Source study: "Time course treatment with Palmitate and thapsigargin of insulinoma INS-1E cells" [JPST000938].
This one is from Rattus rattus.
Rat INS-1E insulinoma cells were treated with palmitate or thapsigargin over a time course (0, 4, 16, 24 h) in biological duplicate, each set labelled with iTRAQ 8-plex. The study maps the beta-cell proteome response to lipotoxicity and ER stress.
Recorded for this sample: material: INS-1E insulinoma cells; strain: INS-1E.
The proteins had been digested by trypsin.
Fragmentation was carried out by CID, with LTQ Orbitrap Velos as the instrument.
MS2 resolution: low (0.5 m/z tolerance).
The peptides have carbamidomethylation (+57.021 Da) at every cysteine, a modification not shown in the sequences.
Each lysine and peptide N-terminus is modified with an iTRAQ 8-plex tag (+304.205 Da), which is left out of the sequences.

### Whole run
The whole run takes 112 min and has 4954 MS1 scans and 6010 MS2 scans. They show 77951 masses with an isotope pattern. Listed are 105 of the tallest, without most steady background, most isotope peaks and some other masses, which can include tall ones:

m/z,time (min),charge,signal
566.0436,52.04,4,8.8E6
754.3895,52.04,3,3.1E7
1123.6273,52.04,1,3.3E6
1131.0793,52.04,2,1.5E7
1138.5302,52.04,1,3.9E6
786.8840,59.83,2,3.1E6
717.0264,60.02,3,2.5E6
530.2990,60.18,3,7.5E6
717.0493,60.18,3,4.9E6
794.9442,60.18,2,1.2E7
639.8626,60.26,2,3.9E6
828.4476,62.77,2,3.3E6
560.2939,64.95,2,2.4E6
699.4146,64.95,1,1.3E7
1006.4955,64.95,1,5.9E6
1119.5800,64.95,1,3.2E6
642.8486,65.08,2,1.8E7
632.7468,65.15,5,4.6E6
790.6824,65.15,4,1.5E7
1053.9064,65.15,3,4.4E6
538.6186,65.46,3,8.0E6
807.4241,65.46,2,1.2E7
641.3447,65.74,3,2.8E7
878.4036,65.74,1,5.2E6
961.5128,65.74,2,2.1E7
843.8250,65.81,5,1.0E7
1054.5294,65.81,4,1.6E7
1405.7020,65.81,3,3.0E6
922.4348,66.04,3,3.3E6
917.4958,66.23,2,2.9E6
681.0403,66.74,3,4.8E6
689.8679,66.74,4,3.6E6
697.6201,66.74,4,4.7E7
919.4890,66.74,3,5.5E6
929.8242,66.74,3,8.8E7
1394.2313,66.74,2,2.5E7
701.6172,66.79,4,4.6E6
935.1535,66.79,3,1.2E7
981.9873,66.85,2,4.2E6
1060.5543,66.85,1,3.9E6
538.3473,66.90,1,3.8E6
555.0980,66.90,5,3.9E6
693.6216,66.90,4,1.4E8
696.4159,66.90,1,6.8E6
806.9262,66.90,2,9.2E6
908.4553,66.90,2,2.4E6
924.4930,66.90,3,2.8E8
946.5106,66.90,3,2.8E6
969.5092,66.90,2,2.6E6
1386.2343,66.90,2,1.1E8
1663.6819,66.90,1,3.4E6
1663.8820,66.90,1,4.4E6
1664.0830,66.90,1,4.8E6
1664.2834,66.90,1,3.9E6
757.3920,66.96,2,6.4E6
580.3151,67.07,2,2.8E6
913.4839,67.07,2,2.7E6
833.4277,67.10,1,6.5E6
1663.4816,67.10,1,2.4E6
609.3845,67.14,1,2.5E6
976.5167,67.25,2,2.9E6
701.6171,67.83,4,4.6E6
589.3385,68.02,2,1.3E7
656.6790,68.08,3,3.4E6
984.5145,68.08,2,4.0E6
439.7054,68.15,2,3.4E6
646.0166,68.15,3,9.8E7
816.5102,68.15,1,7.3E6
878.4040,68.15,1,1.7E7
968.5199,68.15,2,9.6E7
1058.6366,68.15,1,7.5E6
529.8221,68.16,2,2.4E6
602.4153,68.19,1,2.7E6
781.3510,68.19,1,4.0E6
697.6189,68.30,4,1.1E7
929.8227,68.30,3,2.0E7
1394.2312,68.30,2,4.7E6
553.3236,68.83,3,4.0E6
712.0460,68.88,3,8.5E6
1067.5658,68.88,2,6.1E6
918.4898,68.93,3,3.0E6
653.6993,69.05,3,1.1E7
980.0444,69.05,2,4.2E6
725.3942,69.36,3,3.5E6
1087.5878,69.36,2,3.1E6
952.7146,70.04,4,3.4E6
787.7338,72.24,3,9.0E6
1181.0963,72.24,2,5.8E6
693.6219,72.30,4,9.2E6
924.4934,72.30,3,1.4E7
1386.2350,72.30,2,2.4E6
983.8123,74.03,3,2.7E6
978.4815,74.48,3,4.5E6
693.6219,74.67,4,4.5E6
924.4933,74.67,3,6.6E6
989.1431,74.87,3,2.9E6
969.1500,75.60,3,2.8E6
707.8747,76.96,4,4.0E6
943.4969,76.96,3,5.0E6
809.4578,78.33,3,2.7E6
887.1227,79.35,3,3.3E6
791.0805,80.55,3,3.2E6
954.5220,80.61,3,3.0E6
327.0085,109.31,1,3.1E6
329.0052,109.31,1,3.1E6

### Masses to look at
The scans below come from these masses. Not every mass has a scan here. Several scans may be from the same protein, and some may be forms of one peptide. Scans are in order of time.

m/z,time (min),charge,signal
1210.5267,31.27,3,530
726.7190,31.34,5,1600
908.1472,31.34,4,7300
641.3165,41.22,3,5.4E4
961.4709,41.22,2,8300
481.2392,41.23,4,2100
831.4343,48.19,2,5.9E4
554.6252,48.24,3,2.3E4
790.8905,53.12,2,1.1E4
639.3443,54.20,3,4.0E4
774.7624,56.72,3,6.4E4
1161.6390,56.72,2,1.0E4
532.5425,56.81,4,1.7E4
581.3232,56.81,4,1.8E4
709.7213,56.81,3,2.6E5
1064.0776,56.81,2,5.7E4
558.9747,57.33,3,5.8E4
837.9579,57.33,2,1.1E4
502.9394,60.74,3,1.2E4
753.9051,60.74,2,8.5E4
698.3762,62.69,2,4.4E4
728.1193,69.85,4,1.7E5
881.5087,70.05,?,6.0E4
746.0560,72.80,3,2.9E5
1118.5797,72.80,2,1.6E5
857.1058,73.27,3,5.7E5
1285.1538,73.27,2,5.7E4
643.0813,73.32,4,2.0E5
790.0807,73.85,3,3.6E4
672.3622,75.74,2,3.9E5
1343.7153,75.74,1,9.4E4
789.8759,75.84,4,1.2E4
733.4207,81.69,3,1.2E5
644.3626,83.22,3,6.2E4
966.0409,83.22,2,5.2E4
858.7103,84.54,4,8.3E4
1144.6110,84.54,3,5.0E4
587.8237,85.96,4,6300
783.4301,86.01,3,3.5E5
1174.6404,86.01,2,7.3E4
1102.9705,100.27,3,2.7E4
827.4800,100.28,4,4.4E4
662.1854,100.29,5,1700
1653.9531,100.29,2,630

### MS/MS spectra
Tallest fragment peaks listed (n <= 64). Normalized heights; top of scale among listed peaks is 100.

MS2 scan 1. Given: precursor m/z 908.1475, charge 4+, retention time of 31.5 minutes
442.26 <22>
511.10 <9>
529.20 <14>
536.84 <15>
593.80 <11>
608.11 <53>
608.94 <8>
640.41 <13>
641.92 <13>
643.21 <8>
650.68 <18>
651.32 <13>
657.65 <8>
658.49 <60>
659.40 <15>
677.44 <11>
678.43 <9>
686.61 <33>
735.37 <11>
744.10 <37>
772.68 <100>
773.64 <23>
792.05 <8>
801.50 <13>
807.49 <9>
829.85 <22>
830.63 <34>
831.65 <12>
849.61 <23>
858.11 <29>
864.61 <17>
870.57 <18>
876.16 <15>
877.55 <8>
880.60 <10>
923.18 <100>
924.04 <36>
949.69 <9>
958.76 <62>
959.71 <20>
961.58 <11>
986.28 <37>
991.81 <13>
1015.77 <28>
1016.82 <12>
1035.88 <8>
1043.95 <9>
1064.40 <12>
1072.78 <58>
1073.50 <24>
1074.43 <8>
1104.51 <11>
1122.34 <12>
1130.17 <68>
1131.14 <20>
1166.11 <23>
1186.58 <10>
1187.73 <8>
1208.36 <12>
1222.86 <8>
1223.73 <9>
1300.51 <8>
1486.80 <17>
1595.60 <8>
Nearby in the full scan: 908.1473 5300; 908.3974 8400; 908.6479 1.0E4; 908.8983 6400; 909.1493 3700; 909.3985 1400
Fragment ions: 949.69 [y7], 511.10 [y8^2], 608.11 [y10^2], 772.68 [y14^2], 829.85 [y15^2], 923.18 [y17^2], 958.76 [y18^2], 1015.77 [y19^2], 1130.17 [y21^2], 1222.86 [y23^2], 991.81 [y28^3], 658.49 [b3], 870.57 [b5], 536.84 [b7^2], 1186.58 [b8], 593.80 [b8^2], 1300.51 [b9], 686.61 [b10^2], 858.11 [b13^2], 986.28 [b16^2], 1043.95 [b17^2], 640.41 [b3-H2O], 442.26 [b1 or y3-H2O], 744.10 [b11^2 or y13^2], 1072.78 [y20^2 or b18^2], 1486.80 [y13 or b11], 659.40 [b3 13C], 1187.73 [b8 13C]
Leading candidate: HSEPDSDNNADNNAGEDGGSQPPALCSEERR 99%
From: IQ motif containing E (Iqce, A0ABK0M2F5, Rattus norvegicus)

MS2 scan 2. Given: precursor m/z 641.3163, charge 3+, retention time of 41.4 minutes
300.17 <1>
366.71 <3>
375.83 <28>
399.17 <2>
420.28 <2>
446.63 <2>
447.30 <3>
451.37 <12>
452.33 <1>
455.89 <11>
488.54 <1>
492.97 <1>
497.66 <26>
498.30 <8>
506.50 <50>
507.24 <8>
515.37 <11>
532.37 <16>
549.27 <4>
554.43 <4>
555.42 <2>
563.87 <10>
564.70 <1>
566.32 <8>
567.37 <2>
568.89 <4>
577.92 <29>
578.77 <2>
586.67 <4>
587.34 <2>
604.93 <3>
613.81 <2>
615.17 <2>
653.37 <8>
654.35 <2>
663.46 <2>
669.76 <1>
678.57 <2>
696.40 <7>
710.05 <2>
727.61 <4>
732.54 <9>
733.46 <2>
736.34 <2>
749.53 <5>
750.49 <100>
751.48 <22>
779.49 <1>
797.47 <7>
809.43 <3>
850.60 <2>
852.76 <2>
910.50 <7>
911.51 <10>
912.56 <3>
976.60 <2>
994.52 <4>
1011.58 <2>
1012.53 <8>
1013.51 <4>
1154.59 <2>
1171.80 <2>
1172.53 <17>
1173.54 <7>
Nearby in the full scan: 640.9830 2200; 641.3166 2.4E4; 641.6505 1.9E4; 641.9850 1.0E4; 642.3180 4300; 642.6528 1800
Fragment ions: 451.37 [y1], 566.32 [y2], 653.37 [y3], 750.49 [y4], 375.83 [y4^2], 910.50 [y5], 455.89 [y5^2], 1011.58 [y6], 506.50 [y6^2], 420.28 [b1], 696.40 [b3], 797.47 [b4], 911.51 [b5], 1012.53 [b6], 1172.53 [b7], 732.54 [y4-H2O], 554.43 [y7-H2O^2], 604.93 [y8-H2O^2], 577.92 [b7-H2O^2], 452.33 [y1 13C], 567.37 [y2 13C], 654.35 [y3 13C], 733.46 [y4-H2O 13C], 751.48 [y4 13C], 912.56 [b5 13C], 1013.51 [b6 13C], 1173.54 [b7 13C]
Leading candidate: DEFTNTCPSDK 99%
From: Chloride intracellular channel protein 4 (Clic4, Q9Z0W7, Rattus norvegicus)

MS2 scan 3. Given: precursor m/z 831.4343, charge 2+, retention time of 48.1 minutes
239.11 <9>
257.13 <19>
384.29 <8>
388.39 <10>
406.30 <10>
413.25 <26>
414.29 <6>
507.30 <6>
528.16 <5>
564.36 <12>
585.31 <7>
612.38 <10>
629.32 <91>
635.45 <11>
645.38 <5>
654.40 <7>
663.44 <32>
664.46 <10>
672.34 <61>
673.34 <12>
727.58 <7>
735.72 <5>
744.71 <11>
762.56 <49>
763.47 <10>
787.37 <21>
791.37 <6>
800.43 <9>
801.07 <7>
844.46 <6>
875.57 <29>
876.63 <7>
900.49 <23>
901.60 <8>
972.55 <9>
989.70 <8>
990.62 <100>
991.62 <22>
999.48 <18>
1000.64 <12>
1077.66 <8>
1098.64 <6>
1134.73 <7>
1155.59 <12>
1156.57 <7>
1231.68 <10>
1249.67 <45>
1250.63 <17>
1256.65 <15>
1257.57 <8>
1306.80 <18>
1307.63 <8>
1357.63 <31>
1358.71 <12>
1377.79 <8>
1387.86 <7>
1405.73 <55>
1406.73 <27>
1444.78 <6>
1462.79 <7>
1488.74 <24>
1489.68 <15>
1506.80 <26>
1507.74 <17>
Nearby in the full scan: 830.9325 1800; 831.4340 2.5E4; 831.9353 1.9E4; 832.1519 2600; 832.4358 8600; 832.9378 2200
Fragment ions: 257.13 [y2], 413.25 [y4], 528.16 [y5], 585.31 [y6], 672.34 [y7], 787.37 [y8], 900.49 [y9], 999.48 [y10], 1098.64 [y11], 1155.59 [y12], 1256.65 [y13], 406.30 [b1], 507.30 [b2], 564.36 [b3], 663.44 [b4], 762.56 [b5], 875.57 [b6], 990.62 [b7], 1077.66 [b8], 1134.73 [b9], 1249.67 [b10], 1306.80 [b11], 1405.73 [b12], 1506.80 [b13], 239.11 [y2-H2O], 654.40 [y7-H2O], 645.38 [b4-H2O], 972.55 [b7-H2O], 1231.68 [b10-H2O], 1387.86 [b12-H2O], 1488.74 [b13-H2O], 635.45 [a4], 1377.79 [a12], 414.29 [y4 13C], 664.46 [b4 13C], 673.34 [y7 13C], 763.47 [b5 13C], 876.63 [b6 13C], 901.60 [y9 13C], 991.62 [b7 13C], 1000.64 [y10 13C], 1156.57 [y12 13C], 1250.63 [b10 13C], 1257.57 [y13 13C], 1307.63 [b11 13C], 1406.73 [b12 13C], 1489.68 [b13-H2O 13C], 1507.74 [b13 13C]
Leading candidate: TTGVVLDSGDGVTH 99%
From: Alpha-centractin (Actr1a, P85515, Rattus norvegicus)

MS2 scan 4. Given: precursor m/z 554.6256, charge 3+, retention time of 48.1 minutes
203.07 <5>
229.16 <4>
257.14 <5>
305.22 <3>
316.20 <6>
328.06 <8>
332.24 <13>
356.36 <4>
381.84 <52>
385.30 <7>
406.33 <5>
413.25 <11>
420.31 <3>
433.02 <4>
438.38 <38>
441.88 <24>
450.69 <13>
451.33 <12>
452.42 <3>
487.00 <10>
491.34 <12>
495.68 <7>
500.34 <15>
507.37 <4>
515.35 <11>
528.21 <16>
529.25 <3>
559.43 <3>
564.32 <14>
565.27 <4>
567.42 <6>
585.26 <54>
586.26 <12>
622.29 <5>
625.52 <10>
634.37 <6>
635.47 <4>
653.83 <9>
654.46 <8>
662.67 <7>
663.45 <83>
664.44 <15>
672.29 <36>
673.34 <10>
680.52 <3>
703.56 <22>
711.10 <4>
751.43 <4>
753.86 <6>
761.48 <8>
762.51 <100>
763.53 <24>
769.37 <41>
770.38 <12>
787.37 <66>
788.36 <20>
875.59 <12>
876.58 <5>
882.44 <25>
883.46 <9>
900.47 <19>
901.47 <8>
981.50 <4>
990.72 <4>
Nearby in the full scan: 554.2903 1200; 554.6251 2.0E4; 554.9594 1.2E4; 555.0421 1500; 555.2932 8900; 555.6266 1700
The same neutral mass as scan 3, in a different charge state and at about the same time. Recurring here: that scan's b7, y2, y4, y5, y6, y7, y8 and y9.
Fragment ions: 257.14 [y2], 356.36 [y3], 413.25 [y4], 528.21 [y5], 585.26 [y6], 672.29 [y7], 787.37 [y8], 900.47 [y9], 450.69 [y9^2], 500.34 [y10^2], 406.33 [b1], 507.37 [b2], 564.32 [b3], 663.45 [b4], 332.24 [b4^2], 762.51 [b5], 381.84 [b5^2], 875.59 [b6], 438.38 [b6^2], 990.72 [b7], 625.52 [b10^2], 653.83 [b11^2], 703.56 [b12^2], 753.86 [b13^2], 882.44 [y9-H2O], 441.88 [y9-H2O^2], 981.50 [y10-H2O], 491.34 [y10-H2O^2], 487.00 [b7-H2O^2], 529.25 [y5 13C], 565.27 [b3 13C], 586.26 [y6 13C], 664.44 [b4 13C], 673.34 [y7 13C], 763.53 [b5 13C], 788.36 [y8 13C], 876.58 [b6 13C], 883.46 [y9-H2O 13C], 901.47 [y9 13C]
Leading candidate: TTGVVLDSGDGVTH 99%
From: Alpha-centractin (Actr1a, P85515, Rattus norvegicus)

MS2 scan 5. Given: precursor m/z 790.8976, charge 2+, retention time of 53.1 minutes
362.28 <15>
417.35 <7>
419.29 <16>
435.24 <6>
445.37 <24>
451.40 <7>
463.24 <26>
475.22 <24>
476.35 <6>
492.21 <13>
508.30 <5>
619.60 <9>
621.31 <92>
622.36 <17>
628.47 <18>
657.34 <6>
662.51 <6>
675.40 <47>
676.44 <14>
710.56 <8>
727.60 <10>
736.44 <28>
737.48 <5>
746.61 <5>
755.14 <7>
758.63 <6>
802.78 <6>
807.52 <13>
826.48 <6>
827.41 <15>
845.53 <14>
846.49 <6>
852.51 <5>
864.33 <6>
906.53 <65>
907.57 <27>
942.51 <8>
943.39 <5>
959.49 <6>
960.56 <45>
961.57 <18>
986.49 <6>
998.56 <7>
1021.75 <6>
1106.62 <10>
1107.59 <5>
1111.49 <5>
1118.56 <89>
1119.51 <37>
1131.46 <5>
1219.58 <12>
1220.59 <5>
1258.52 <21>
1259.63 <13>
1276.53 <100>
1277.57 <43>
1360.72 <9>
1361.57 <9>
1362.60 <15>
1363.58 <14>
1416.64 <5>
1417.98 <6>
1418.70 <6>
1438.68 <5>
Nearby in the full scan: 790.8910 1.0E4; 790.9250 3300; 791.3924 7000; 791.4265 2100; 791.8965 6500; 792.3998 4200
Fragment ions: 492.21 [y3], 621.31 [y4], 736.44 [y5], 807.52 [y6], 906.53 [y7], 1118.56 [y9], 1219.58 [y10], 362.28 [b1], 463.24 [b2], 675.40 [b4], 845.53 [b6], 960.56 [b7], 475.22 [y3-NH3], 445.37 [b2-H2O], 657.34 [b4-H2O], 827.41 [b6-H2O], 942.51 [b7-H2O], 435.24 [a2], 476.35 [y3-NH3 13C], 622.36 [y4 13C], 676.44 [b4 13C], 737.48 [y5 13C], 846.49 [b6 13C], 907.57 [y7 13C], 943.39 [b7-H2O 13C], 961.57 [b7 13C], 1119.51 [y9 13C], 1220.59 [y10 13C]
Leading candidate: GTPDVADEW(+31.99)VR 85%; alternatively none of these 15%
From: SHC-transforming protein 2 (Shc2, O70142, Rattus norvegicus)

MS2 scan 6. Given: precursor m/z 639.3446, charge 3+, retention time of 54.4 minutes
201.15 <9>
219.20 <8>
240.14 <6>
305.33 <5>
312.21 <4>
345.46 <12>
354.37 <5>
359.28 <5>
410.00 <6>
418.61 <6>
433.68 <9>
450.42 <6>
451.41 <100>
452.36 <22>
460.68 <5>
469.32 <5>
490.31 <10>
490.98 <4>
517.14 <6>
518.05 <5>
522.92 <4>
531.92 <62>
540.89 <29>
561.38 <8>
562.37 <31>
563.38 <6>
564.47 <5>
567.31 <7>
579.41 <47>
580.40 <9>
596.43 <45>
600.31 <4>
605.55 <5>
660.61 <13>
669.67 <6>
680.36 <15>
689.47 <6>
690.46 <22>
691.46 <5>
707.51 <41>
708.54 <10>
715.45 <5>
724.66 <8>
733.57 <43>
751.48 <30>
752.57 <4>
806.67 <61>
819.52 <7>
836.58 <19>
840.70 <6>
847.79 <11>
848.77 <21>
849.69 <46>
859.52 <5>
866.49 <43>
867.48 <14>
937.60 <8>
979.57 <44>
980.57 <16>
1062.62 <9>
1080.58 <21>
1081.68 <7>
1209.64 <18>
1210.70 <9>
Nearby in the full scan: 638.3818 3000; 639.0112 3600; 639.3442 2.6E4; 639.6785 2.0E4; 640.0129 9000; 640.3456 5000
Fragment ions: 451.41 [y1], 579.41 [y2], 707.51 [y3], 354.37 [y3^2], 836.58 [y4], 937.60 [y5], 469.32 [y5^2], 567.31 [b2], 680.36 [b3], 751.48 [b4], 866.49 [b5], 433.68 [b5^2], 979.57 [b6], 490.31 [b6^2], 1080.58 [b7], 540.89 [b7^2], 1209.64 [b8], 605.55 [b8^2], 733.57 [b10^2], 561.38 [y2-H2O], 562.37 [y2-NH3], 689.47 [y3-H2O], 690.46 [y3-NH3], 819.52 [y4-NH3], 1062.62 [b7-H2O], 531.92 [b7-H2O^2], 596.43 [b8-H2O^2], 660.61 [b9-H2O^2], 724.66 [b10-H2O^2 or y10-NH3^2], 563.38 [y2-NH3 13C], 580.40 [y2 13C], 691.46 [y3-NH3 13C], 708.54 [y3 13C], 752.57 [b4 13C], 867.48 [b5 13C], 980.57 [b6 13C], 1081.68 [b7 13C], 1210.70 [b8 13C]
Leading candidate: M(+15.99)DLADLTEQQK 99%
From: Mitochondrial GTPase 1 (Mtg1, E9PTB3, Rattus norvegicus)

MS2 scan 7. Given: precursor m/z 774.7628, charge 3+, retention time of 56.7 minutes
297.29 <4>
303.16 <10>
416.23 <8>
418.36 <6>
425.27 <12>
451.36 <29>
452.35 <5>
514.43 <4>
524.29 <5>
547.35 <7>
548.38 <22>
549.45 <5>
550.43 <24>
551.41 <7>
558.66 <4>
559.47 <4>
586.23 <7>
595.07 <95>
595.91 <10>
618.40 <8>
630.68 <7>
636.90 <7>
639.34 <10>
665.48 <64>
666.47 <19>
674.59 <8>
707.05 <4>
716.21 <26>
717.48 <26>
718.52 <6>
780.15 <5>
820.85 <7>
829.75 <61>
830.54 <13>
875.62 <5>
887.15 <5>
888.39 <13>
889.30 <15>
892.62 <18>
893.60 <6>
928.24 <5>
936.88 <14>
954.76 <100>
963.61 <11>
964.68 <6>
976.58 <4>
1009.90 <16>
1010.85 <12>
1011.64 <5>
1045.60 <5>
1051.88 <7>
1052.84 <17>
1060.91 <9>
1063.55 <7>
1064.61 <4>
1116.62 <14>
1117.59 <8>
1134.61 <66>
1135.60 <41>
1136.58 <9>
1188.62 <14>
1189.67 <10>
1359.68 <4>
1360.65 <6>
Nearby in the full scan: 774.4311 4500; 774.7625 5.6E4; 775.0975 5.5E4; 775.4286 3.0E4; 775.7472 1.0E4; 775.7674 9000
Fragment ions: 451.36 [y1], 550.43 [y2], 665.48 [y3], 892.62 [y5], 963.61 [y6], 1188.62 [y8], 595.07 [y8^2], 630.68 [y9^2], 888.39 [y15^2], 418.36 [b1], 547.35 [b2], 618.40 [b3], 976.58 [b7], 1063.55 [b8], 1134.61 [b9], 1359.68 [b11], 716.21 [b12^2], 780.15 [b13^2], 829.75 [b14^2], 887.15 [b15^2], 936.88 [b16^2], 875.62 [y5-NH3], 1045.60 [b8-H2O], 1116.62 [b9-H2O], 707.05 [b12-H2O^2], 717.48 [b4 or y11^2], 452.35 [y1 13C], 551.41 [y2 13C], 666.47 [y3 13C], 893.60 [y5 13C], 964.68 [y6 13C], 1064.61 [b8 13C], 1117.59 [b9-H2O 13C], 1135.60 [b9 13C], 1189.67 [y8 13C]
Leading candidate: IEAVGDSSAPQAQVDVK 99%
From: RNA polymerase II-associated protein 3 (Rpap3, Q68FQ7, Rattus norvegicus)

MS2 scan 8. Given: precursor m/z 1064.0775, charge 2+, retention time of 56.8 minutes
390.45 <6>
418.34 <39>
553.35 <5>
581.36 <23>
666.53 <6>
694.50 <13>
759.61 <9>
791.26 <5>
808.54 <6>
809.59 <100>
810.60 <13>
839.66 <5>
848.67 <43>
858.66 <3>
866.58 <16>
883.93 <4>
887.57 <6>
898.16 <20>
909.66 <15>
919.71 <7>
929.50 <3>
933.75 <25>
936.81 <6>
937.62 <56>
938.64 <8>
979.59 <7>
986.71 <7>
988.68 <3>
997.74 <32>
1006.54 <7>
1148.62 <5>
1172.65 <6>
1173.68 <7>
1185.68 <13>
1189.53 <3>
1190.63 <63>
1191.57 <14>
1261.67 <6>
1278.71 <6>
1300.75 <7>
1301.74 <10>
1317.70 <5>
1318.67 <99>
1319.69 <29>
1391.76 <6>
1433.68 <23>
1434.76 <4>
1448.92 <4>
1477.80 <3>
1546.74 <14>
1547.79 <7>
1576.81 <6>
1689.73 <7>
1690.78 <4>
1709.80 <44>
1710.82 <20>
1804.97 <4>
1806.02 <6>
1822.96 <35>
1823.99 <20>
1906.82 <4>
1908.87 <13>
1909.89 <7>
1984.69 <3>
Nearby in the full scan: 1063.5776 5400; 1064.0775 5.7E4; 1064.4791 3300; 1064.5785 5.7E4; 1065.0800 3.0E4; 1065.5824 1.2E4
Fragment ions: 979.59 [y6], 1190.63 [y8], 1261.67 [y9], 1318.67 [y10], 1433.68 [y11], 1546.74 [y12], 1709.80 [y13], 418.34 [b1], 581.36 [b2], 694.50 [b3], 809.59 [b4], 866.58 [b5], 937.62 [b6], 1148.62 [b8], 898.16 [b11^2], 933.75 [b12^2], 997.74 [b13^2], 1172.65 [y8-H2O], 1173.68 [y8-NH3], 1300.75 [y10-H2O], 1301.74 [y10-NH3], 919.71 [b6-H2O], 390.45 [a1], 553.35 [a2], 666.53 [a3], 909.66 [a6], 1006.54 [a7], 848.67 [b10^2 or b5-H2O], 810.60 [b4 13C], 938.64 [b6 13C], 1191.57 [y8 13C], 1319.69 [y10 13C], 1434.76 [y11 13C], 1547.79 [y12 13C], 1710.82 [y13 13C]
Leading candidate: IYLDGAPNKDVAQD 99%
From: Ubiquitin carboxyl-terminal hydrolase 47 (Usp47, A0A8I6A571, Rattus norvegicus)

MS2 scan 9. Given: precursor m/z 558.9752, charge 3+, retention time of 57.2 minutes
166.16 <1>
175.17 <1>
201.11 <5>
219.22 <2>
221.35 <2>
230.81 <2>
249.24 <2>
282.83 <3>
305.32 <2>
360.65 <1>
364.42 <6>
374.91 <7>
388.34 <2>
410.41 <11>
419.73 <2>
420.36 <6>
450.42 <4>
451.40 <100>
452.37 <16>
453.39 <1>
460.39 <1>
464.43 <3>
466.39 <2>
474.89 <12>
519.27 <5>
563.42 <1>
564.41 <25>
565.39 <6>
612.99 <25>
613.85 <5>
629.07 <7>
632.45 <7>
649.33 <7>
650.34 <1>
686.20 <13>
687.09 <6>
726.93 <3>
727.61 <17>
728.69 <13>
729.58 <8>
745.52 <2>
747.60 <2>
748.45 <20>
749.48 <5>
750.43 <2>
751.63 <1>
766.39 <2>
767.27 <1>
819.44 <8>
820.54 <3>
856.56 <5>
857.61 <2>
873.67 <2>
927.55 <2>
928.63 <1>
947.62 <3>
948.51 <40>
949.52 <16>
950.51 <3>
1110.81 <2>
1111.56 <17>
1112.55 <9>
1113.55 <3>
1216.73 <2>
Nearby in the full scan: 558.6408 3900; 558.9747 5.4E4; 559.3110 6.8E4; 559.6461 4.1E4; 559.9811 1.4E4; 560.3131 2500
Fragment ions: 451.40 [y1], 564.41 [y2], 282.83 [y2^2], 727.61 [y3], 364.42 [y3^2], 856.56 [y4], 927.55 [y5], 464.43 [y5^2], 420.36 [b1], 649.33 [b3], 748.45 [b4], 374.91 [b4^2], 819.44 [b5], 410.41 [b5^2], 948.51 [b6], 474.89 [b6^2], 1111.56 [b7], 612.99 [b8^2], 452.37 [y1 13C], 565.39 [y2 13C], 650.34 [b3 13C], 749.48 [b4 13C], 820.54 [b5 13C], 857.61 [y4 13C], 928.63 [y5 13C], 949.52 [b6 13C], 1112.55 [b7 13C]
Leading candidate: DDNVAEYLK 99%
From: Transmembrane and coiled-coil domain family 1 (Tmcc1, D3ZH14, Rattus norvegicus)

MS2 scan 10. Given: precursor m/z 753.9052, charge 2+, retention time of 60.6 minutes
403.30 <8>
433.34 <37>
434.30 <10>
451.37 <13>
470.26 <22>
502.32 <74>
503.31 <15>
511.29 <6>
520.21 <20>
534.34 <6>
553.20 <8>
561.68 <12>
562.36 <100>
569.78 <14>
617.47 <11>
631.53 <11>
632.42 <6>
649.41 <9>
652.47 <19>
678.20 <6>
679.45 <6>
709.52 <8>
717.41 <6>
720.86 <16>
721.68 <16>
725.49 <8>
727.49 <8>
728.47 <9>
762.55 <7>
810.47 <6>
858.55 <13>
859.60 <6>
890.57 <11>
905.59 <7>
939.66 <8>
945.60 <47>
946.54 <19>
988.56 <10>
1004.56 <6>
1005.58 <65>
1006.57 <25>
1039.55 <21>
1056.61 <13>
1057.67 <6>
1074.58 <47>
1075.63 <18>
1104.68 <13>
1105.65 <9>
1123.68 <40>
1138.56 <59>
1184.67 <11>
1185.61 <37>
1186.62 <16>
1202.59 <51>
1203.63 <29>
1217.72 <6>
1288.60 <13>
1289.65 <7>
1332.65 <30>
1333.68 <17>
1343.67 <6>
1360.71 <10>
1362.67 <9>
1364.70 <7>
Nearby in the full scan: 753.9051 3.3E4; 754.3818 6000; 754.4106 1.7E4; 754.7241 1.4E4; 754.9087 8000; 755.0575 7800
Fragment ions: 403.30 [y3], 502.32 [y4], 617.47 [y5], 858.55 [y7], 945.60 [y8], 1074.58 [y9], 433.34 [b1], 562.36 [b2], 649.41 [b3], 762.55 [b4], 890.57 [b5], 1005.58 [b6], 1104.68 [b7], 1217.72 [b8], 1332.65 [b9], 1056.61 [y9-H2O], 988.56 [b6-NH3], 534.34 [a2], 434.30 [b1 13C], 503.31 [y4 13C], 859.60 [y7 13C], 946.54 [y8 13C], 1006.57 [b6 13C], 1057.67 [y9-H2O 13C], 1075.63 [y9 13C], 1105.65 [b7 13C], 1333.68 [b9 13C]
Leading candidate: QESLQDVLDR 99%
From: E1A-binding protein p400 (Ep400, A0A0G2JU09, Rattus norvegicus)

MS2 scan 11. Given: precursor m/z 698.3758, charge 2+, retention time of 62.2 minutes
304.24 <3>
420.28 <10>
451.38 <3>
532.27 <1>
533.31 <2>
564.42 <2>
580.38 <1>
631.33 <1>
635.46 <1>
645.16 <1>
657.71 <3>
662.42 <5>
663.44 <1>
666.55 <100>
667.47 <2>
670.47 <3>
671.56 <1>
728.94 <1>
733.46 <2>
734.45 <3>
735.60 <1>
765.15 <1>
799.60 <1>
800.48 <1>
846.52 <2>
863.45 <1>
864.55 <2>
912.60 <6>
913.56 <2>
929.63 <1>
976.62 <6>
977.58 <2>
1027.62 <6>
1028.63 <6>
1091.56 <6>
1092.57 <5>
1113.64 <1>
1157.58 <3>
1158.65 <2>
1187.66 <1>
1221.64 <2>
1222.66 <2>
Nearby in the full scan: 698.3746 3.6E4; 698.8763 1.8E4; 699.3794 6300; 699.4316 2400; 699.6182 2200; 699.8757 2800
Fragment ions: 734.45 [y6], 976.62 [y8], 420.28 [b1], 662.42 [b3], 733.46 [b4], 846.52 [b5], 1221.64 [b8], 735.60 [y6 13C], 977.58 [y8 13C], 1222.66 [b8 13C]
Leading candidate: DLEALM(+15.99)LDR 90%
From: Phosphoglucomutase-1 (Pgm1, P38652, Rattus norvegicus)

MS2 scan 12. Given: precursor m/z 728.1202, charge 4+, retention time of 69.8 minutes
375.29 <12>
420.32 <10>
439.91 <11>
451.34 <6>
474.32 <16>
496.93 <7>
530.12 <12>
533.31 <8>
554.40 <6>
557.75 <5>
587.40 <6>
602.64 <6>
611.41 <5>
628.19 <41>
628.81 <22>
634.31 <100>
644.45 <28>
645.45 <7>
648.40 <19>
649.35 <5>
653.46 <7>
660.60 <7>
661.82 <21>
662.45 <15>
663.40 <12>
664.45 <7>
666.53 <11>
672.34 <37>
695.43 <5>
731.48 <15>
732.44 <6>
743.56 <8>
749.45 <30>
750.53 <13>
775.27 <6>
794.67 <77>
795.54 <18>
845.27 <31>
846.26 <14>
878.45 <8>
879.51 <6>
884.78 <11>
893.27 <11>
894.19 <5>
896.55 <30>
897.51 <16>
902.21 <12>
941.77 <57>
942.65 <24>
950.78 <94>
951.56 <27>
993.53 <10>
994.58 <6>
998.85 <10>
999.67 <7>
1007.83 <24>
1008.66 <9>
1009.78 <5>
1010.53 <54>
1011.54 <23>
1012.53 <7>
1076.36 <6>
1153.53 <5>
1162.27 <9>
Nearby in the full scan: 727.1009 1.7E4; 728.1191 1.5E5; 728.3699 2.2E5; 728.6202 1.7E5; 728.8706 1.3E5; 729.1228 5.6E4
Fragment ions: 375.29 [y3], 474.32 [y4], 587.40 [y5], 644.45 [y6], 743.56 [y7], 794.67 [y13^2], 530.12 [y13^3], 845.27 [y14^2], 902.21 [y15^2], 950.78 [y16^2], 634.31 [y16^3], 1007.83 [y17^2], 672.34 [y17^3], 420.32 [b1], 533.31 [b2], 648.40 [b3], 749.45 [b4], 896.55 [b5], 1010.53 [b6], 1162.27 [b17^2], 731.48 [b4-H2O], 878.45 [b5-H2O], 993.53 [b6-NH3], 645.45 [y6 13C], 649.35 [b3 13C], 732.44 [b4-H2O 13C], 750.53 [b4 13C], 879.51 [b5-H2O 13C], 897.51 [b5 13C], 994.58 [b6-NH3 13C], 1011.54 [b6 13C]
Leading candidate: DLDTFNPNTPEW(+31.99)REDVGLVVTR 80%; alternatively none of these 20%
From: Sortilin-related VPS10 domain containing receptor 2 (Sorcs2, D3ZW09, Rattus norvegicus), if the peptide is right

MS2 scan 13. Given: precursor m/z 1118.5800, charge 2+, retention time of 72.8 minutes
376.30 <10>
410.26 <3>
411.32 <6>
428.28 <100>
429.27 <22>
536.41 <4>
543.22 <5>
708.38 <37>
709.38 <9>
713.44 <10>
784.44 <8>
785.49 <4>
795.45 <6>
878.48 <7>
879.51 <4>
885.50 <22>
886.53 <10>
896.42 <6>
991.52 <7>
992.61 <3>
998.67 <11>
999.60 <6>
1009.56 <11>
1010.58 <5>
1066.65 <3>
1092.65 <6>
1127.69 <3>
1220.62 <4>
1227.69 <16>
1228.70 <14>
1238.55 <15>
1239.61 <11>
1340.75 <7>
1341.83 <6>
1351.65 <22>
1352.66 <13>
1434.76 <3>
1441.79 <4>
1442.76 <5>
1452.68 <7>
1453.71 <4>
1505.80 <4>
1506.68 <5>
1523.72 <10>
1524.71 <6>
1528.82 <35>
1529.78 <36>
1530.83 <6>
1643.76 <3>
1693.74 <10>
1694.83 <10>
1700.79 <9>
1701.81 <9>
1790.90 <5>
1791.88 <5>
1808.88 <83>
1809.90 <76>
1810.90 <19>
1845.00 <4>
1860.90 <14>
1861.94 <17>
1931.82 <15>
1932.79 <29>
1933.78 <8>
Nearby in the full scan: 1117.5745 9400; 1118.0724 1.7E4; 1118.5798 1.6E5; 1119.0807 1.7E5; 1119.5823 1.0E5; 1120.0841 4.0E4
Fragment ions: 428.28 [y4], 543.22 [y5], 713.44 [y7], 784.44 [y8], 885.50 [y9], 998.67 [y10], 1227.69 [y12], 1340.75 [y13], 1441.79 [y14], 1528.82 [y15], 1643.76 [y16], 1700.79 [y17], 1860.90 [y18], 376.30 [b1], 536.41 [b2], 708.38 [b4], 795.45 [b5], 896.42 [b6], 1009.56 [b7], 1238.55 [b9], 1351.65 [b10], 1452.68 [b11], 1523.72 [b12], 1808.88 [b15], 410.26 [y4-H2O], 411.32 [y4-NH3], 878.48 [b6-H2O], 991.52 [b7-H2O], 1092.65 [b8-H2O], 1220.62 [b9-H2O], 1434.76 [b11-H2O], 1505.80 [b12-H2O], 1506.68 [b12-NH3], 1790.90 [b15-H2O], 429.27 [y4 13C], 709.38 [b4 13C], 785.49 [y8 13C], 879.51 [b6-H2O 13C], 886.53 [y9 13C], 992.61 [b7-H2O 13C], 999.60 [y10 13C], 1010.58 [b7 13C], 1228.70 [y12 13C], 1239.61 [b9 13C], 1341.83 [y13 13C], 1352.66 [b10 13C], 1453.71 [b11 13C], 1524.71 [b12 13C], 1529.78 [y15 13C], 1701.81 [y17 13C], 1809.90 [b15 13C], 1861.94 [y18 13C]
Leading candidate: ACGDSTLTQITAGLDPVGR 99%
From: Guanine nucleotide-binding protein G(I)/G(S)/G(T) subunit beta-2 (Gnb2, P54313, Rattus norvegicus)

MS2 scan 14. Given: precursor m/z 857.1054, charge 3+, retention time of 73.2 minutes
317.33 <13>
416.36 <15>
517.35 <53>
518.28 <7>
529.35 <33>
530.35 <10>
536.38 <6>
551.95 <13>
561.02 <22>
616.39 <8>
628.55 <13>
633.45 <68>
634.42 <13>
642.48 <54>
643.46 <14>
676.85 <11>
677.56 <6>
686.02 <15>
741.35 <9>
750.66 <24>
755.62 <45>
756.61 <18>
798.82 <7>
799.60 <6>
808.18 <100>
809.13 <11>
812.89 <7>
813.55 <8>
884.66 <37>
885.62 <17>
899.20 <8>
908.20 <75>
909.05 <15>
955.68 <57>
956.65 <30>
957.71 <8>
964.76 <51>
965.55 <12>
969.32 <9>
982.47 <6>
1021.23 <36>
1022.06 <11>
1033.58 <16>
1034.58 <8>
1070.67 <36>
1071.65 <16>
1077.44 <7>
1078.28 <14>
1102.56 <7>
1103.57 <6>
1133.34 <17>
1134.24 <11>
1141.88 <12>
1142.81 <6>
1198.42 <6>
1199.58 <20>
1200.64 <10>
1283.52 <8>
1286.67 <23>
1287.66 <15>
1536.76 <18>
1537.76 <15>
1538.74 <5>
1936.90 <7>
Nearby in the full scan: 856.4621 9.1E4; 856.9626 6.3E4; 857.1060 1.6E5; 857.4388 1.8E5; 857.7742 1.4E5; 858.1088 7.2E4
Fragment ions: 416.36 [y3], 529.35 [y4], 642.48 [y5], 755.62 [y6], 884.66 [y7], 955.68 [y8], 1070.67 [y9], 1199.58 [y10], 1286.67 [y11], 1536.76 [y13], 1936.90 [y17], 969.32 [y17^2], 633.45 [b3], 317.33 [b3^2], 1033.58 [b7], 517.35 [b7^2], 561.02 [b8^2], 1283.52 [b9], 686.02 [b10^2], 750.66 [b11^2], 808.18 [b12^2], 908.20 [b14^2], 964.76 [b15^2], 1021.23 [b16^2], 1077.44 [b17^2], 1141.88 [b18^2], 1198.42 [b19^2], 616.39 [b3-NH3], 813.55 [b5-H2O], 1102.56 [b8-H2O], 551.95 [b8-H2O^2], 676.85 [b10-H2O^2], 741.35 [b11-H2O^2], 798.82 [b12-H2O^2], 899.20 [b14-H2O^2], 530.35 [y4 13C], 634.42 [b3 13C], 643.46 [y5 13C], 756.61 [y6 13C], 885.62 [y7 13C], 956.65 [y8 13C], 1034.58 [b7 13C], 1071.65 [y9 13C], 1200.64 [y10 13C], 1287.66 [y11 13C], 1537.76 [y13 13C]
Leading candidate: GRDPTSDSYSEDAELLLQIR 99%
From: SUMO-activating enzyme subunit 1 (Sae1, Q6AXQ0, Rattus norvegicus)

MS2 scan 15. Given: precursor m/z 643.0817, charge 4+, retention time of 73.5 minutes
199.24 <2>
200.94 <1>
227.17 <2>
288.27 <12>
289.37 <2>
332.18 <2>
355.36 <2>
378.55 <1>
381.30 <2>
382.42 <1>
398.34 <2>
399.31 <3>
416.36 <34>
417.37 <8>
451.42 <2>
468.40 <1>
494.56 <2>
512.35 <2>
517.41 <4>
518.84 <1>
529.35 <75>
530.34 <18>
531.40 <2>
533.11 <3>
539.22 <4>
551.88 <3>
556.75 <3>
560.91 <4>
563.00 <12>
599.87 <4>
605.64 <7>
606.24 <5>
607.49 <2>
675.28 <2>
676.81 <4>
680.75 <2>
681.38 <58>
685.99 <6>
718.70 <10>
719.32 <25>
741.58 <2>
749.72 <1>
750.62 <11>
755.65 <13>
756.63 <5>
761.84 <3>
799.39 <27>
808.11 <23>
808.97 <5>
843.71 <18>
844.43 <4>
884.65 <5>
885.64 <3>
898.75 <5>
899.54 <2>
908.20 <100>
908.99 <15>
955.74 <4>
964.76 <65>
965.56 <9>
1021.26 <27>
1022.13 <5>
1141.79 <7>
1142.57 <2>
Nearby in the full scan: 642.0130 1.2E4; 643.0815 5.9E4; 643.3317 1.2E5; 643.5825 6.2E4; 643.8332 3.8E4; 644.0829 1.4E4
The same neutral mass as scan 14, in a different charge state and at about the same time. The peaks in common include that scan's b15^2, b16^2, b18^2, y3, y4, y6, y7 and y8.
Fragment ions: 288.27 [y2], 416.36 [y3], 529.35 [y4], 755.65 [y6], 884.65 [y7], 955.74 [y8], 517.41 [b7^2], 560.91 [b8^2], 685.99 [b10^2], 750.62 [b11^2], 808.11 [b12^2], 843.71 [b13^2], 908.20 [b14^2], 964.76 [b15^2], 1021.26 [b16^2], 1141.79 [b18^2], 398.34 [y3-H2O], 399.31 [y3-NH3], 512.35 [y4-NH3], 417.37 [y3 13C], 530.34 [y4 13C], 756.63 [y6 13C], 885.64 [y7 13C]
Leading candidate: GRDPTSDSYSEDAELLLQIR 99%
From: SUMO-activating enzyme subunit 1 (Sae1, Q6AXQ0, Rattus norvegicus)

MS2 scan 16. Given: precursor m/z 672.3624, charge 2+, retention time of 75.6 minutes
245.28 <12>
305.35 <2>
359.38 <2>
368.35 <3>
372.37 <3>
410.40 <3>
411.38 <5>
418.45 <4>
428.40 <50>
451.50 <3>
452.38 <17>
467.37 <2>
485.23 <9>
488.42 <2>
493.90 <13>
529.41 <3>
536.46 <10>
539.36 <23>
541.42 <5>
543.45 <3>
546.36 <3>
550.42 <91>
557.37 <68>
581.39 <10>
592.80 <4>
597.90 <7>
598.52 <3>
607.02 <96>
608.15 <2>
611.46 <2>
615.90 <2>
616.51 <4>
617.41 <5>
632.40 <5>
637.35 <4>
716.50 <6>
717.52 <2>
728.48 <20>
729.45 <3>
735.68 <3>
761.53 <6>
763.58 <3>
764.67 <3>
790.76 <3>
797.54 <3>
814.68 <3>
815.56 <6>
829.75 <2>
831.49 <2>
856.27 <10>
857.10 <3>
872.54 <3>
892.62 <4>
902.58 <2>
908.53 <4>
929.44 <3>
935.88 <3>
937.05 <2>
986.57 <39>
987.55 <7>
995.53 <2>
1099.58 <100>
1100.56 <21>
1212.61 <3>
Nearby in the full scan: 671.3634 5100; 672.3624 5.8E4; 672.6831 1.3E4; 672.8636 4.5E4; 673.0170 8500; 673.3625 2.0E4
Fragment ions: 245.28 [y2], 529.41 [y6], 616.51 [y7], 763.58 [y8], 892.62 [y9], 452.38 [b1], 581.39 [b2], 728.48 [b3], 815.56 [b4], 872.54 [b5], 929.44 [b6], 986.57 [b7], 1099.58 [b8], 598.52 [y7-H2O], 797.54 [b4-H2O], 729.45 [b3 13C], 987.55 [b7 13C], 1100.56 [b8 13C]
Leading candidate: M(+15.99)EFSGGGLLL 99%
From: ER membrane protein complex subunit 4 (Emc4, A6HP48, Rattus norvegicus)

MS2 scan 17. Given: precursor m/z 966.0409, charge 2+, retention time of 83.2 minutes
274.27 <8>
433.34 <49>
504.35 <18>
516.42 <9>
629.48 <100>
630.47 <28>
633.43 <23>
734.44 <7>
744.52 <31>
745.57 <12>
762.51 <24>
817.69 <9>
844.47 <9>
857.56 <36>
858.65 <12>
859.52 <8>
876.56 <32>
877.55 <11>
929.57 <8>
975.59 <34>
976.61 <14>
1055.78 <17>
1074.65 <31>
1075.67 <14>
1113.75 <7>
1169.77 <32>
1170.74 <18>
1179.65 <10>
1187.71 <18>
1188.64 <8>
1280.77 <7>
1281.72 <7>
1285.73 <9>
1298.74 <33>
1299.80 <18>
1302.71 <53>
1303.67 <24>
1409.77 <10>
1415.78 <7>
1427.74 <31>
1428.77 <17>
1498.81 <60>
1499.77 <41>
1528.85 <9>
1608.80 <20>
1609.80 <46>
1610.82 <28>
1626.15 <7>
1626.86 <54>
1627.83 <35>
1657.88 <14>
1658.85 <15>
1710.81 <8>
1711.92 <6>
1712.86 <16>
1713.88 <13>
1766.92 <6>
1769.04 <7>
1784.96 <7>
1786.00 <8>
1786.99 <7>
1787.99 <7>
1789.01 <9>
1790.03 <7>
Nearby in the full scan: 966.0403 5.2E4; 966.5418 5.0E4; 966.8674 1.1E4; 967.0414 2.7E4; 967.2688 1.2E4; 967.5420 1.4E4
Fragment ions: 274.27 [y2], 516.42 [y4], 629.48 [y5], 744.52 [y6], 857.56 [y7], 1055.78 [y9], 1169.77 [y10], 1298.74 [y11], 1427.74 [y12], 1498.81 [y13], 433.34 [b1], 504.35 [b2], 633.43 [b3], 762.51 [b4], 876.56 [b5], 975.59 [b6], 1074.65 [b7], 1187.71 [b8], 1302.71 [b9], 1415.78 [b10], 1528.85 [b11], 1657.88 [b12], 1280.77 [y11-H2O], 1409.77 [y12-H2O], 1285.73 [b9-NH3], 734.44 [a4], 630.47 [y5 13C], 745.57 [y6 13C], 858.65 [y7 13C], 877.55 [b5 13C], 976.61 [b6 13C], 1075.67 [b7 13C], 1188.64 [b8 13C], 1299.80 [y11 13C], 1303.67 [b9 13C], 1428.77 [y12 13C], 1499.77 [y13 13C], 1658.85 [b12 13C]
Leading candidate: QAEENVVIDILEVR 99%
From: Sortilin-related VPS10 domain containing receptor 2 (Sorcs2, D3ZW09, Rattus norvegicus)

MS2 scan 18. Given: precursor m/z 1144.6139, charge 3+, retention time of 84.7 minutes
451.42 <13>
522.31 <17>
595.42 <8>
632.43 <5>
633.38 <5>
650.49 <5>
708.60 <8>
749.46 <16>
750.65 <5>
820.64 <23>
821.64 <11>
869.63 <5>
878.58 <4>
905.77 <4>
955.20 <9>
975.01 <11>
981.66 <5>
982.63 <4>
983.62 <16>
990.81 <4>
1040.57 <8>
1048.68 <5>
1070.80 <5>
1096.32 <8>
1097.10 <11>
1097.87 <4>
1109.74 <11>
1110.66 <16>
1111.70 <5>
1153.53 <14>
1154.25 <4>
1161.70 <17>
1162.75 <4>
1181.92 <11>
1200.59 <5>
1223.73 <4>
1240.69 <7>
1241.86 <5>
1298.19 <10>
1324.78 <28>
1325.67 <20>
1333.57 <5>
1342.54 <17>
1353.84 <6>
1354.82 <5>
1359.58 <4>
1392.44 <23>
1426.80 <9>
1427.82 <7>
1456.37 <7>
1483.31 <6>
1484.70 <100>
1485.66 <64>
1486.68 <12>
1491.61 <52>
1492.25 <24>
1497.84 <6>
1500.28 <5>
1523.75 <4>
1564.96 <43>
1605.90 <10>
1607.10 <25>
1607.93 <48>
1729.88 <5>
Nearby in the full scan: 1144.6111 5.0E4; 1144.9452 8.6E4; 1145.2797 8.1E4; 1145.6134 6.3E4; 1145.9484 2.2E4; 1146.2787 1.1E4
Fragment ions: 451.42 [y1], 522.31 [y2], 650.49 [y3], 749.46 [y4], 820.64 [y5], 983.62 [y6], 1070.80 [y7], 1240.69 [y9], 1353.84 [y10], 975.01 [y16^2], 1048.68 [b7], 1161.70 [b8], 1324.78 [b9], 1484.70 [b10], 955.20 [b14^2], 990.81 [b15^2], 1153.53 [b18^2], 1181.92 [b19^2], 1342.54 [b22^2], 1491.61 [b25^2], 632.43 [y3-H2O], 633.38 [y3-NH3], 1109.74 [y8-H2O], 1110.66 [y8-NH3], 1223.73 [y9-NH3], 1607.93 [y13-NH3], 981.66 [b15-H2O^2], 750.65 [y4 13C], 821.64 [y5 13C], 1111.70 [y8-NH3 13C], 1162.75 [b8 13C], 1241.86 [y9 13C], 1325.67 [b9 13C], 1354.82 [y10 13C], 1485.66 [b10 13C]
Leading candidate: EGILSDEIYCPPETAVLLGSYAVQAK 99%
From: Ezrin (Ezr, P31977, Rattus norvegicus)

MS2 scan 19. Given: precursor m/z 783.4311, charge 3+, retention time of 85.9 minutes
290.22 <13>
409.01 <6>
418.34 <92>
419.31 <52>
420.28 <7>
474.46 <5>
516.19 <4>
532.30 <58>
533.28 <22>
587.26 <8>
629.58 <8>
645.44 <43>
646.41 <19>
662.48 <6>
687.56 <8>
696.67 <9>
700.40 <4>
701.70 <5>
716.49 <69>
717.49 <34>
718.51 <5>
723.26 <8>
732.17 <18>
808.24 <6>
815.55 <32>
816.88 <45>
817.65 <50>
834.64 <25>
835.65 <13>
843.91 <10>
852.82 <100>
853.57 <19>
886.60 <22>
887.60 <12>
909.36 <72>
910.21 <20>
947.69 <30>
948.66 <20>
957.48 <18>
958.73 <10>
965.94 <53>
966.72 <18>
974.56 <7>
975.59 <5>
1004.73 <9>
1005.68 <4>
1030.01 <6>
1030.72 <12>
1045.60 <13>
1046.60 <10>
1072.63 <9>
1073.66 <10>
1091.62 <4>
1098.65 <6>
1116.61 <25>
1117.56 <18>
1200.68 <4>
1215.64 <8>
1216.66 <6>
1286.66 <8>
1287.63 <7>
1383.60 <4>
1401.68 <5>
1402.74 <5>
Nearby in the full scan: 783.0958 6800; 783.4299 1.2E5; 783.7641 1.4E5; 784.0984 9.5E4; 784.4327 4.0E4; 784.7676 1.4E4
Fragment ions: 290.22 [y2], 419.31 [y3], 532.30 [y4], 645.44 [y5], 716.49 [y6], 815.55 [y7], 886.60 [y8], 1072.63 [y10], 1200.68 [y11], 629.58 [y12^2], 1401.68 [y14], 701.70 [y14^2], 418.34 [b1], 662.48 [b3], 834.64 [b5], 947.69 [b6], 474.46 [b6^2], 1004.73 [b7], 1091.62 [b8], 696.67 [b11^2], 732.17 [b12^2], 816.88 [b14^2], 852.82 [b15^2], 909.36 [b16^2], 1073.66 [b8-H2O], 687.56 [b11-H2O^2], 723.26 [b12-H2O^2], 808.24 [b14-H2O^2], 843.91 [y17^2 or b15-H2O^2], 965.94 [b17^2 or y19^2], 420.28 [y3 13C], 533.28 [y4 13C], 646.41 [y5 13C], 717.49 [y6 13C], 835.65 [b5 13C], 887.60 [y8 13C], 948.66 [b6 13C], 1005.68 [b7 13C], 1402.74 [y14 13C]
Leading candidate: LPFTALGSGQDAAVALLEDR 99%
From: Proteasome subunit beta type-10 (Psmb10, Q4KM35, Rattus norvegicus)

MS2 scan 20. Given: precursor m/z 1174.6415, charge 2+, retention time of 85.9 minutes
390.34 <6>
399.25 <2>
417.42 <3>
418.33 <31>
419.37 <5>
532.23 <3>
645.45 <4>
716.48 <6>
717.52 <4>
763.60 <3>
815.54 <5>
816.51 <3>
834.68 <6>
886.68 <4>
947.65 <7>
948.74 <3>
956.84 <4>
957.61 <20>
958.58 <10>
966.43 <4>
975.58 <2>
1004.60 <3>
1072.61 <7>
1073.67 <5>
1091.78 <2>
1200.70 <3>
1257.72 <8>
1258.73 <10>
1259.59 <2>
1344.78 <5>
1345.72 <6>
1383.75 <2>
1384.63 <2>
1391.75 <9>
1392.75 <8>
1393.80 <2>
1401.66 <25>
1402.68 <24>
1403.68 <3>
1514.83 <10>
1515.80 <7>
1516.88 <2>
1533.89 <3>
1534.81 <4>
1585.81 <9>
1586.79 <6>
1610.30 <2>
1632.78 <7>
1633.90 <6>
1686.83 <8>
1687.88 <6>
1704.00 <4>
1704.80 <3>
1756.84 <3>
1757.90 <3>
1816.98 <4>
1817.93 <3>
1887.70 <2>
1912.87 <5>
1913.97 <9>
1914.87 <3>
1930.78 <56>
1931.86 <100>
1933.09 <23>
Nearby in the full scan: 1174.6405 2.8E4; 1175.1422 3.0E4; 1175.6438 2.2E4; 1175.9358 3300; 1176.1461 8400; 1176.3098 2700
Same neutral mass as scan 19, in a different charge state and at about the same time. The peaks in common include scan 19's y4, y5, y6, y7, y8, y10, y11 and y14.
Fragment ions: 532.23 [y4], 645.45 [y5], 716.48 [y6], 815.54 [y7], 886.68 [y8], 957.61 [y9], 1072.61 [y10], 1200.70 [y11], 1257.72 [y12], 1344.78 [y13], 1401.66 [y14], 1514.83 [y15], 1585.81 [y16], 1686.83 [y17], 1930.78 [y19], 418.33 [b1], 763.60 [b4], 834.68 [b5], 947.65 [b6], 1004.60 [b7], 1091.78 [b8], 1391.75 [b11], 1533.89 [b13], 1632.78 [b14], 1704.00 [b15], 1383.75 [y14-H2O], 1913.97 [y19-NH3], 1258.73 [b10-H2O], 390.34 [a1], 419.37 [b1 13C], 717.52 [y6 13C], 948.74 [b6 13C], 958.58 [y9 13C], 1392.75 [b11 13C], 1402.68 [y14 13C], 1586.79 [y16 13C], 1633.90 [b14 13C], 1687.88 [y17 13C], 1914.87 [y19-NH3 13C]
Leading candidate: LPFTALGSGQDAAVALLEDR 99%
From: Proteasome subunit beta type-10 (Psmb10, Q4KM35, Rattus norvegicus)

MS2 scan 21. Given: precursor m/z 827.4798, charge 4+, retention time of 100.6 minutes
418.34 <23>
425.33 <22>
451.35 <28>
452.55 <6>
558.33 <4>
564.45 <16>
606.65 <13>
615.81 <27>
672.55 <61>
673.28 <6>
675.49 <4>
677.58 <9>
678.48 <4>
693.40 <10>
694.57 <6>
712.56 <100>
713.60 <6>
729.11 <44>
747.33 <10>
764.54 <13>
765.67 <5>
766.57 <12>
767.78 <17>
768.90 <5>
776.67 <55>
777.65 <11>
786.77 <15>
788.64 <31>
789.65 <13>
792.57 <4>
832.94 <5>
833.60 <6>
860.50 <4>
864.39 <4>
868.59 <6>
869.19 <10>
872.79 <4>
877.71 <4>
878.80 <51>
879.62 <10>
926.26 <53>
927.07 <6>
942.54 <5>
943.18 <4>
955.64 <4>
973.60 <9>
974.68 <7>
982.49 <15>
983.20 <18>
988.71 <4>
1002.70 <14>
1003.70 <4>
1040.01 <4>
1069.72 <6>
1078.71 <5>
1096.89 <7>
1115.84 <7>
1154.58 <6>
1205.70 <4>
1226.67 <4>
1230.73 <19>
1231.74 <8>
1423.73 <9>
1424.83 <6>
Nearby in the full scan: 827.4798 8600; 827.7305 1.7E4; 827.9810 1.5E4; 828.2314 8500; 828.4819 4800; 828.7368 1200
Fragment ions: 451.35 [y1], 564.45 [y2], 677.58 [y3], 792.57 [y4], 955.64 [y5], 1069.72 [y6], 1423.73 [y10], 712.56 [y10^2], 776.67 [y11^2], 832.94 [y12^2], 868.59 [y13^2], 926.26 [y14^2], 1096.89 [y17^2], 418.34 [b1], 693.40 [b4], 1002.70 [b7], 1115.84 [b8], 1230.73 [b9], 672.55 [b10^2], 729.11 [b11^2], 786.77 [b12^2], 878.80 [b14^2], 942.54 [b15^2], 973.60 [y15-H2O^2], 675.49 [b4-H2O], 982.49 [y15^2 or b16-H2O^2], 678.48 [y3 13C], 1003.70 [b7 13C], 1231.74 [b9 13C], 1424.83 [y10 13C]
Leading candidate: ISTSLPVLDLIDAIQPGSINYDLLK 99%
From: Lymphocyte cytosolic protein 1 (Lcp1, A0A8I6G984, Rattus norvegicus)

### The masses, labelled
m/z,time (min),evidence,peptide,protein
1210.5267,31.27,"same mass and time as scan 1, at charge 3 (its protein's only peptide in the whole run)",HSEPDSDNNADNNAGEDGGSQPPALCSEERR,Iqce (rests on one peptide)
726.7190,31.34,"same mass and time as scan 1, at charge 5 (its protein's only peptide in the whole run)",HSEPDSDNNADNNAGEDGGSQPPALCSEERR,Iqce (rests on one peptide)
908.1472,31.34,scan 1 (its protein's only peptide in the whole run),HSEPDSDNNADNNAGEDGGSQPPALCSEERR,Iqce (rests on one peptide)
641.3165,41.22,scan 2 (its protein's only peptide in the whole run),DEFTNTCPSDK,Clic4 (rests on one peptide)
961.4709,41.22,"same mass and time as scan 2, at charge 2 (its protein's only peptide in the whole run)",DEFTNTCPSDK,Clic4 (rests on one peptide)
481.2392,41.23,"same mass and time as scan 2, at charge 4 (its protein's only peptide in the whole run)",DEFTNTCPSDK,Clic4 (rests on one peptide)
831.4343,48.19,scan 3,TTGVVLDSGDGVTH,Actr1a
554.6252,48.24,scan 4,TTGVVLDSGDGVTH,Actr1a
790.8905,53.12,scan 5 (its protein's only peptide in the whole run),GTPDVADEW(+31.99)VR,Shc2 (rests on one peptide)
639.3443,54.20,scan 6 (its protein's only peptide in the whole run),M(+15.99)DLADLTEQQK,Mtg1 (rests on one peptide)
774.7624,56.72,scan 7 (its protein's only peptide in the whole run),IEAVGDSSAPQAQVDVK,Rpap3 (rests on one peptide)
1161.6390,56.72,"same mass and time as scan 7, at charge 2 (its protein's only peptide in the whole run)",IEAVGDSSAPQAQVDVK,Rpap3 (rests on one peptide)
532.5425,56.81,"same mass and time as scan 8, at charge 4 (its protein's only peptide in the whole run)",IYLDGAPNKDVAQD,Usp47 (rests on one peptide)
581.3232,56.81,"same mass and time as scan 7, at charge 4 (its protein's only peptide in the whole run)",IEAVGDSSAPQAQVDVK,Rpap3 (rests on one peptide)
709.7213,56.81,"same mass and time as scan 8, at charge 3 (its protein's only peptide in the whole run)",IYLDGAPNKDVAQD,Usp47 (rests on one peptide)
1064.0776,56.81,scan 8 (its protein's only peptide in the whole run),IYLDGAPNKDVAQD,Usp47 (rests on one peptide)
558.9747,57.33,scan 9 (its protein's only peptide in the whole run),DDNVAEYLK,Tmcc1 (rests on one peptide)
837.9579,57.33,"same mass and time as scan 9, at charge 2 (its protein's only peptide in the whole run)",DDNVAEYLK,Tmcc1 (rests on one peptide)
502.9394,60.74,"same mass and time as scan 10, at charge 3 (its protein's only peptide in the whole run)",QESLQDVLDR,Ep400 (rests on one peptide)
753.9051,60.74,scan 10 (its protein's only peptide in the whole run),QESLQDVLDR,Ep400 (rests on one peptide)
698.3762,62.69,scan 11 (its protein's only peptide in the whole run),DLEALM(+15.99)LDR,Pgm1 (rests on one peptide)
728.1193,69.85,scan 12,DLDTFNPNTPEW(+31.99)REDVGLVVTR (uncertain),"Sorcs2, if the peptide is right"
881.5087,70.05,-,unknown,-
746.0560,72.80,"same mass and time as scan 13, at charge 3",ACGDSTLTQITAGLDPVGR,Gnb2
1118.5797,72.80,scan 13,ACGDSTLTQITAGLDPVGR,Gnb2
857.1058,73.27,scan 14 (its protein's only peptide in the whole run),GRDPTSDSYSEDAELLLQIR,Sae1 (rests on one peptide)
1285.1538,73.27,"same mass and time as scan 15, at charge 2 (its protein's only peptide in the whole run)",GRDPTSDSYSEDAELLLQIR,Sae1 (rests on one peptide)
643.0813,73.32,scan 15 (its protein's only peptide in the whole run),GRDPTSDSYSEDAELLLQIR,Sae1 (rests on one peptide)
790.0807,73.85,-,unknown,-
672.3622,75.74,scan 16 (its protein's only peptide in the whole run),M(+15.99)EFSGGGLLL,Emc4 (rests on one peptide)
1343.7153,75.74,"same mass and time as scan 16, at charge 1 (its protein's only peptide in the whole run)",M(+15.99)EFSGGGLLL,Emc4 (rests on one peptide)
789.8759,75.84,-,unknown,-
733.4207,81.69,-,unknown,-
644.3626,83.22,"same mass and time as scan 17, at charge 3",QAEENVVIDILEVR,Sorcs2
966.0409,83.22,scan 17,QAEENVVIDILEVR,Sorcs2
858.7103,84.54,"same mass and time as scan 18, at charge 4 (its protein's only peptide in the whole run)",EGILSDEIYCPPETAVLLGSYAVQAK,Ezr (rests on one peptide)
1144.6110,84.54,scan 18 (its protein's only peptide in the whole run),EGILSDEIYCPPETAVLLGSYAVQAK,Ezr (rests on one peptide)
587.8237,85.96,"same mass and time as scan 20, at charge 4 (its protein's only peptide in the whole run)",LPFTALGSGQDAAVALLEDR,Psmb10 (rests on one peptide)
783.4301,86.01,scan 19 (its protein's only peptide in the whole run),LPFTALGSGQDAAVALLEDR,Psmb10 (rests on one peptide)
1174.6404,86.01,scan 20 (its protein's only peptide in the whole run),LPFTALGSGQDAAVALLEDR,Psmb10 (rests on one peptide)
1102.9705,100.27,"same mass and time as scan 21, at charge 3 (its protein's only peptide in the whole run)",ISTSLPVLDLIDAIQPGSINYDLLK,Lcp1 (rests on one peptide)
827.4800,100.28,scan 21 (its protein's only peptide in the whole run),ISTSLPVLDLIDAIQPGSINYDLLK,Lcp1 (rests on one peptide)
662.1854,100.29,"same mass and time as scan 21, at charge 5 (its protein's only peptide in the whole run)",ISTSLPVLDLIDAIQPGSINYDLLK,Lcp1 (rests on one peptide)
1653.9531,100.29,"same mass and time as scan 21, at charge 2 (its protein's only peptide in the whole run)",ISTSLPVLDLIDAIQPGSINYDLLK,Lcp1 (rests on one peptide)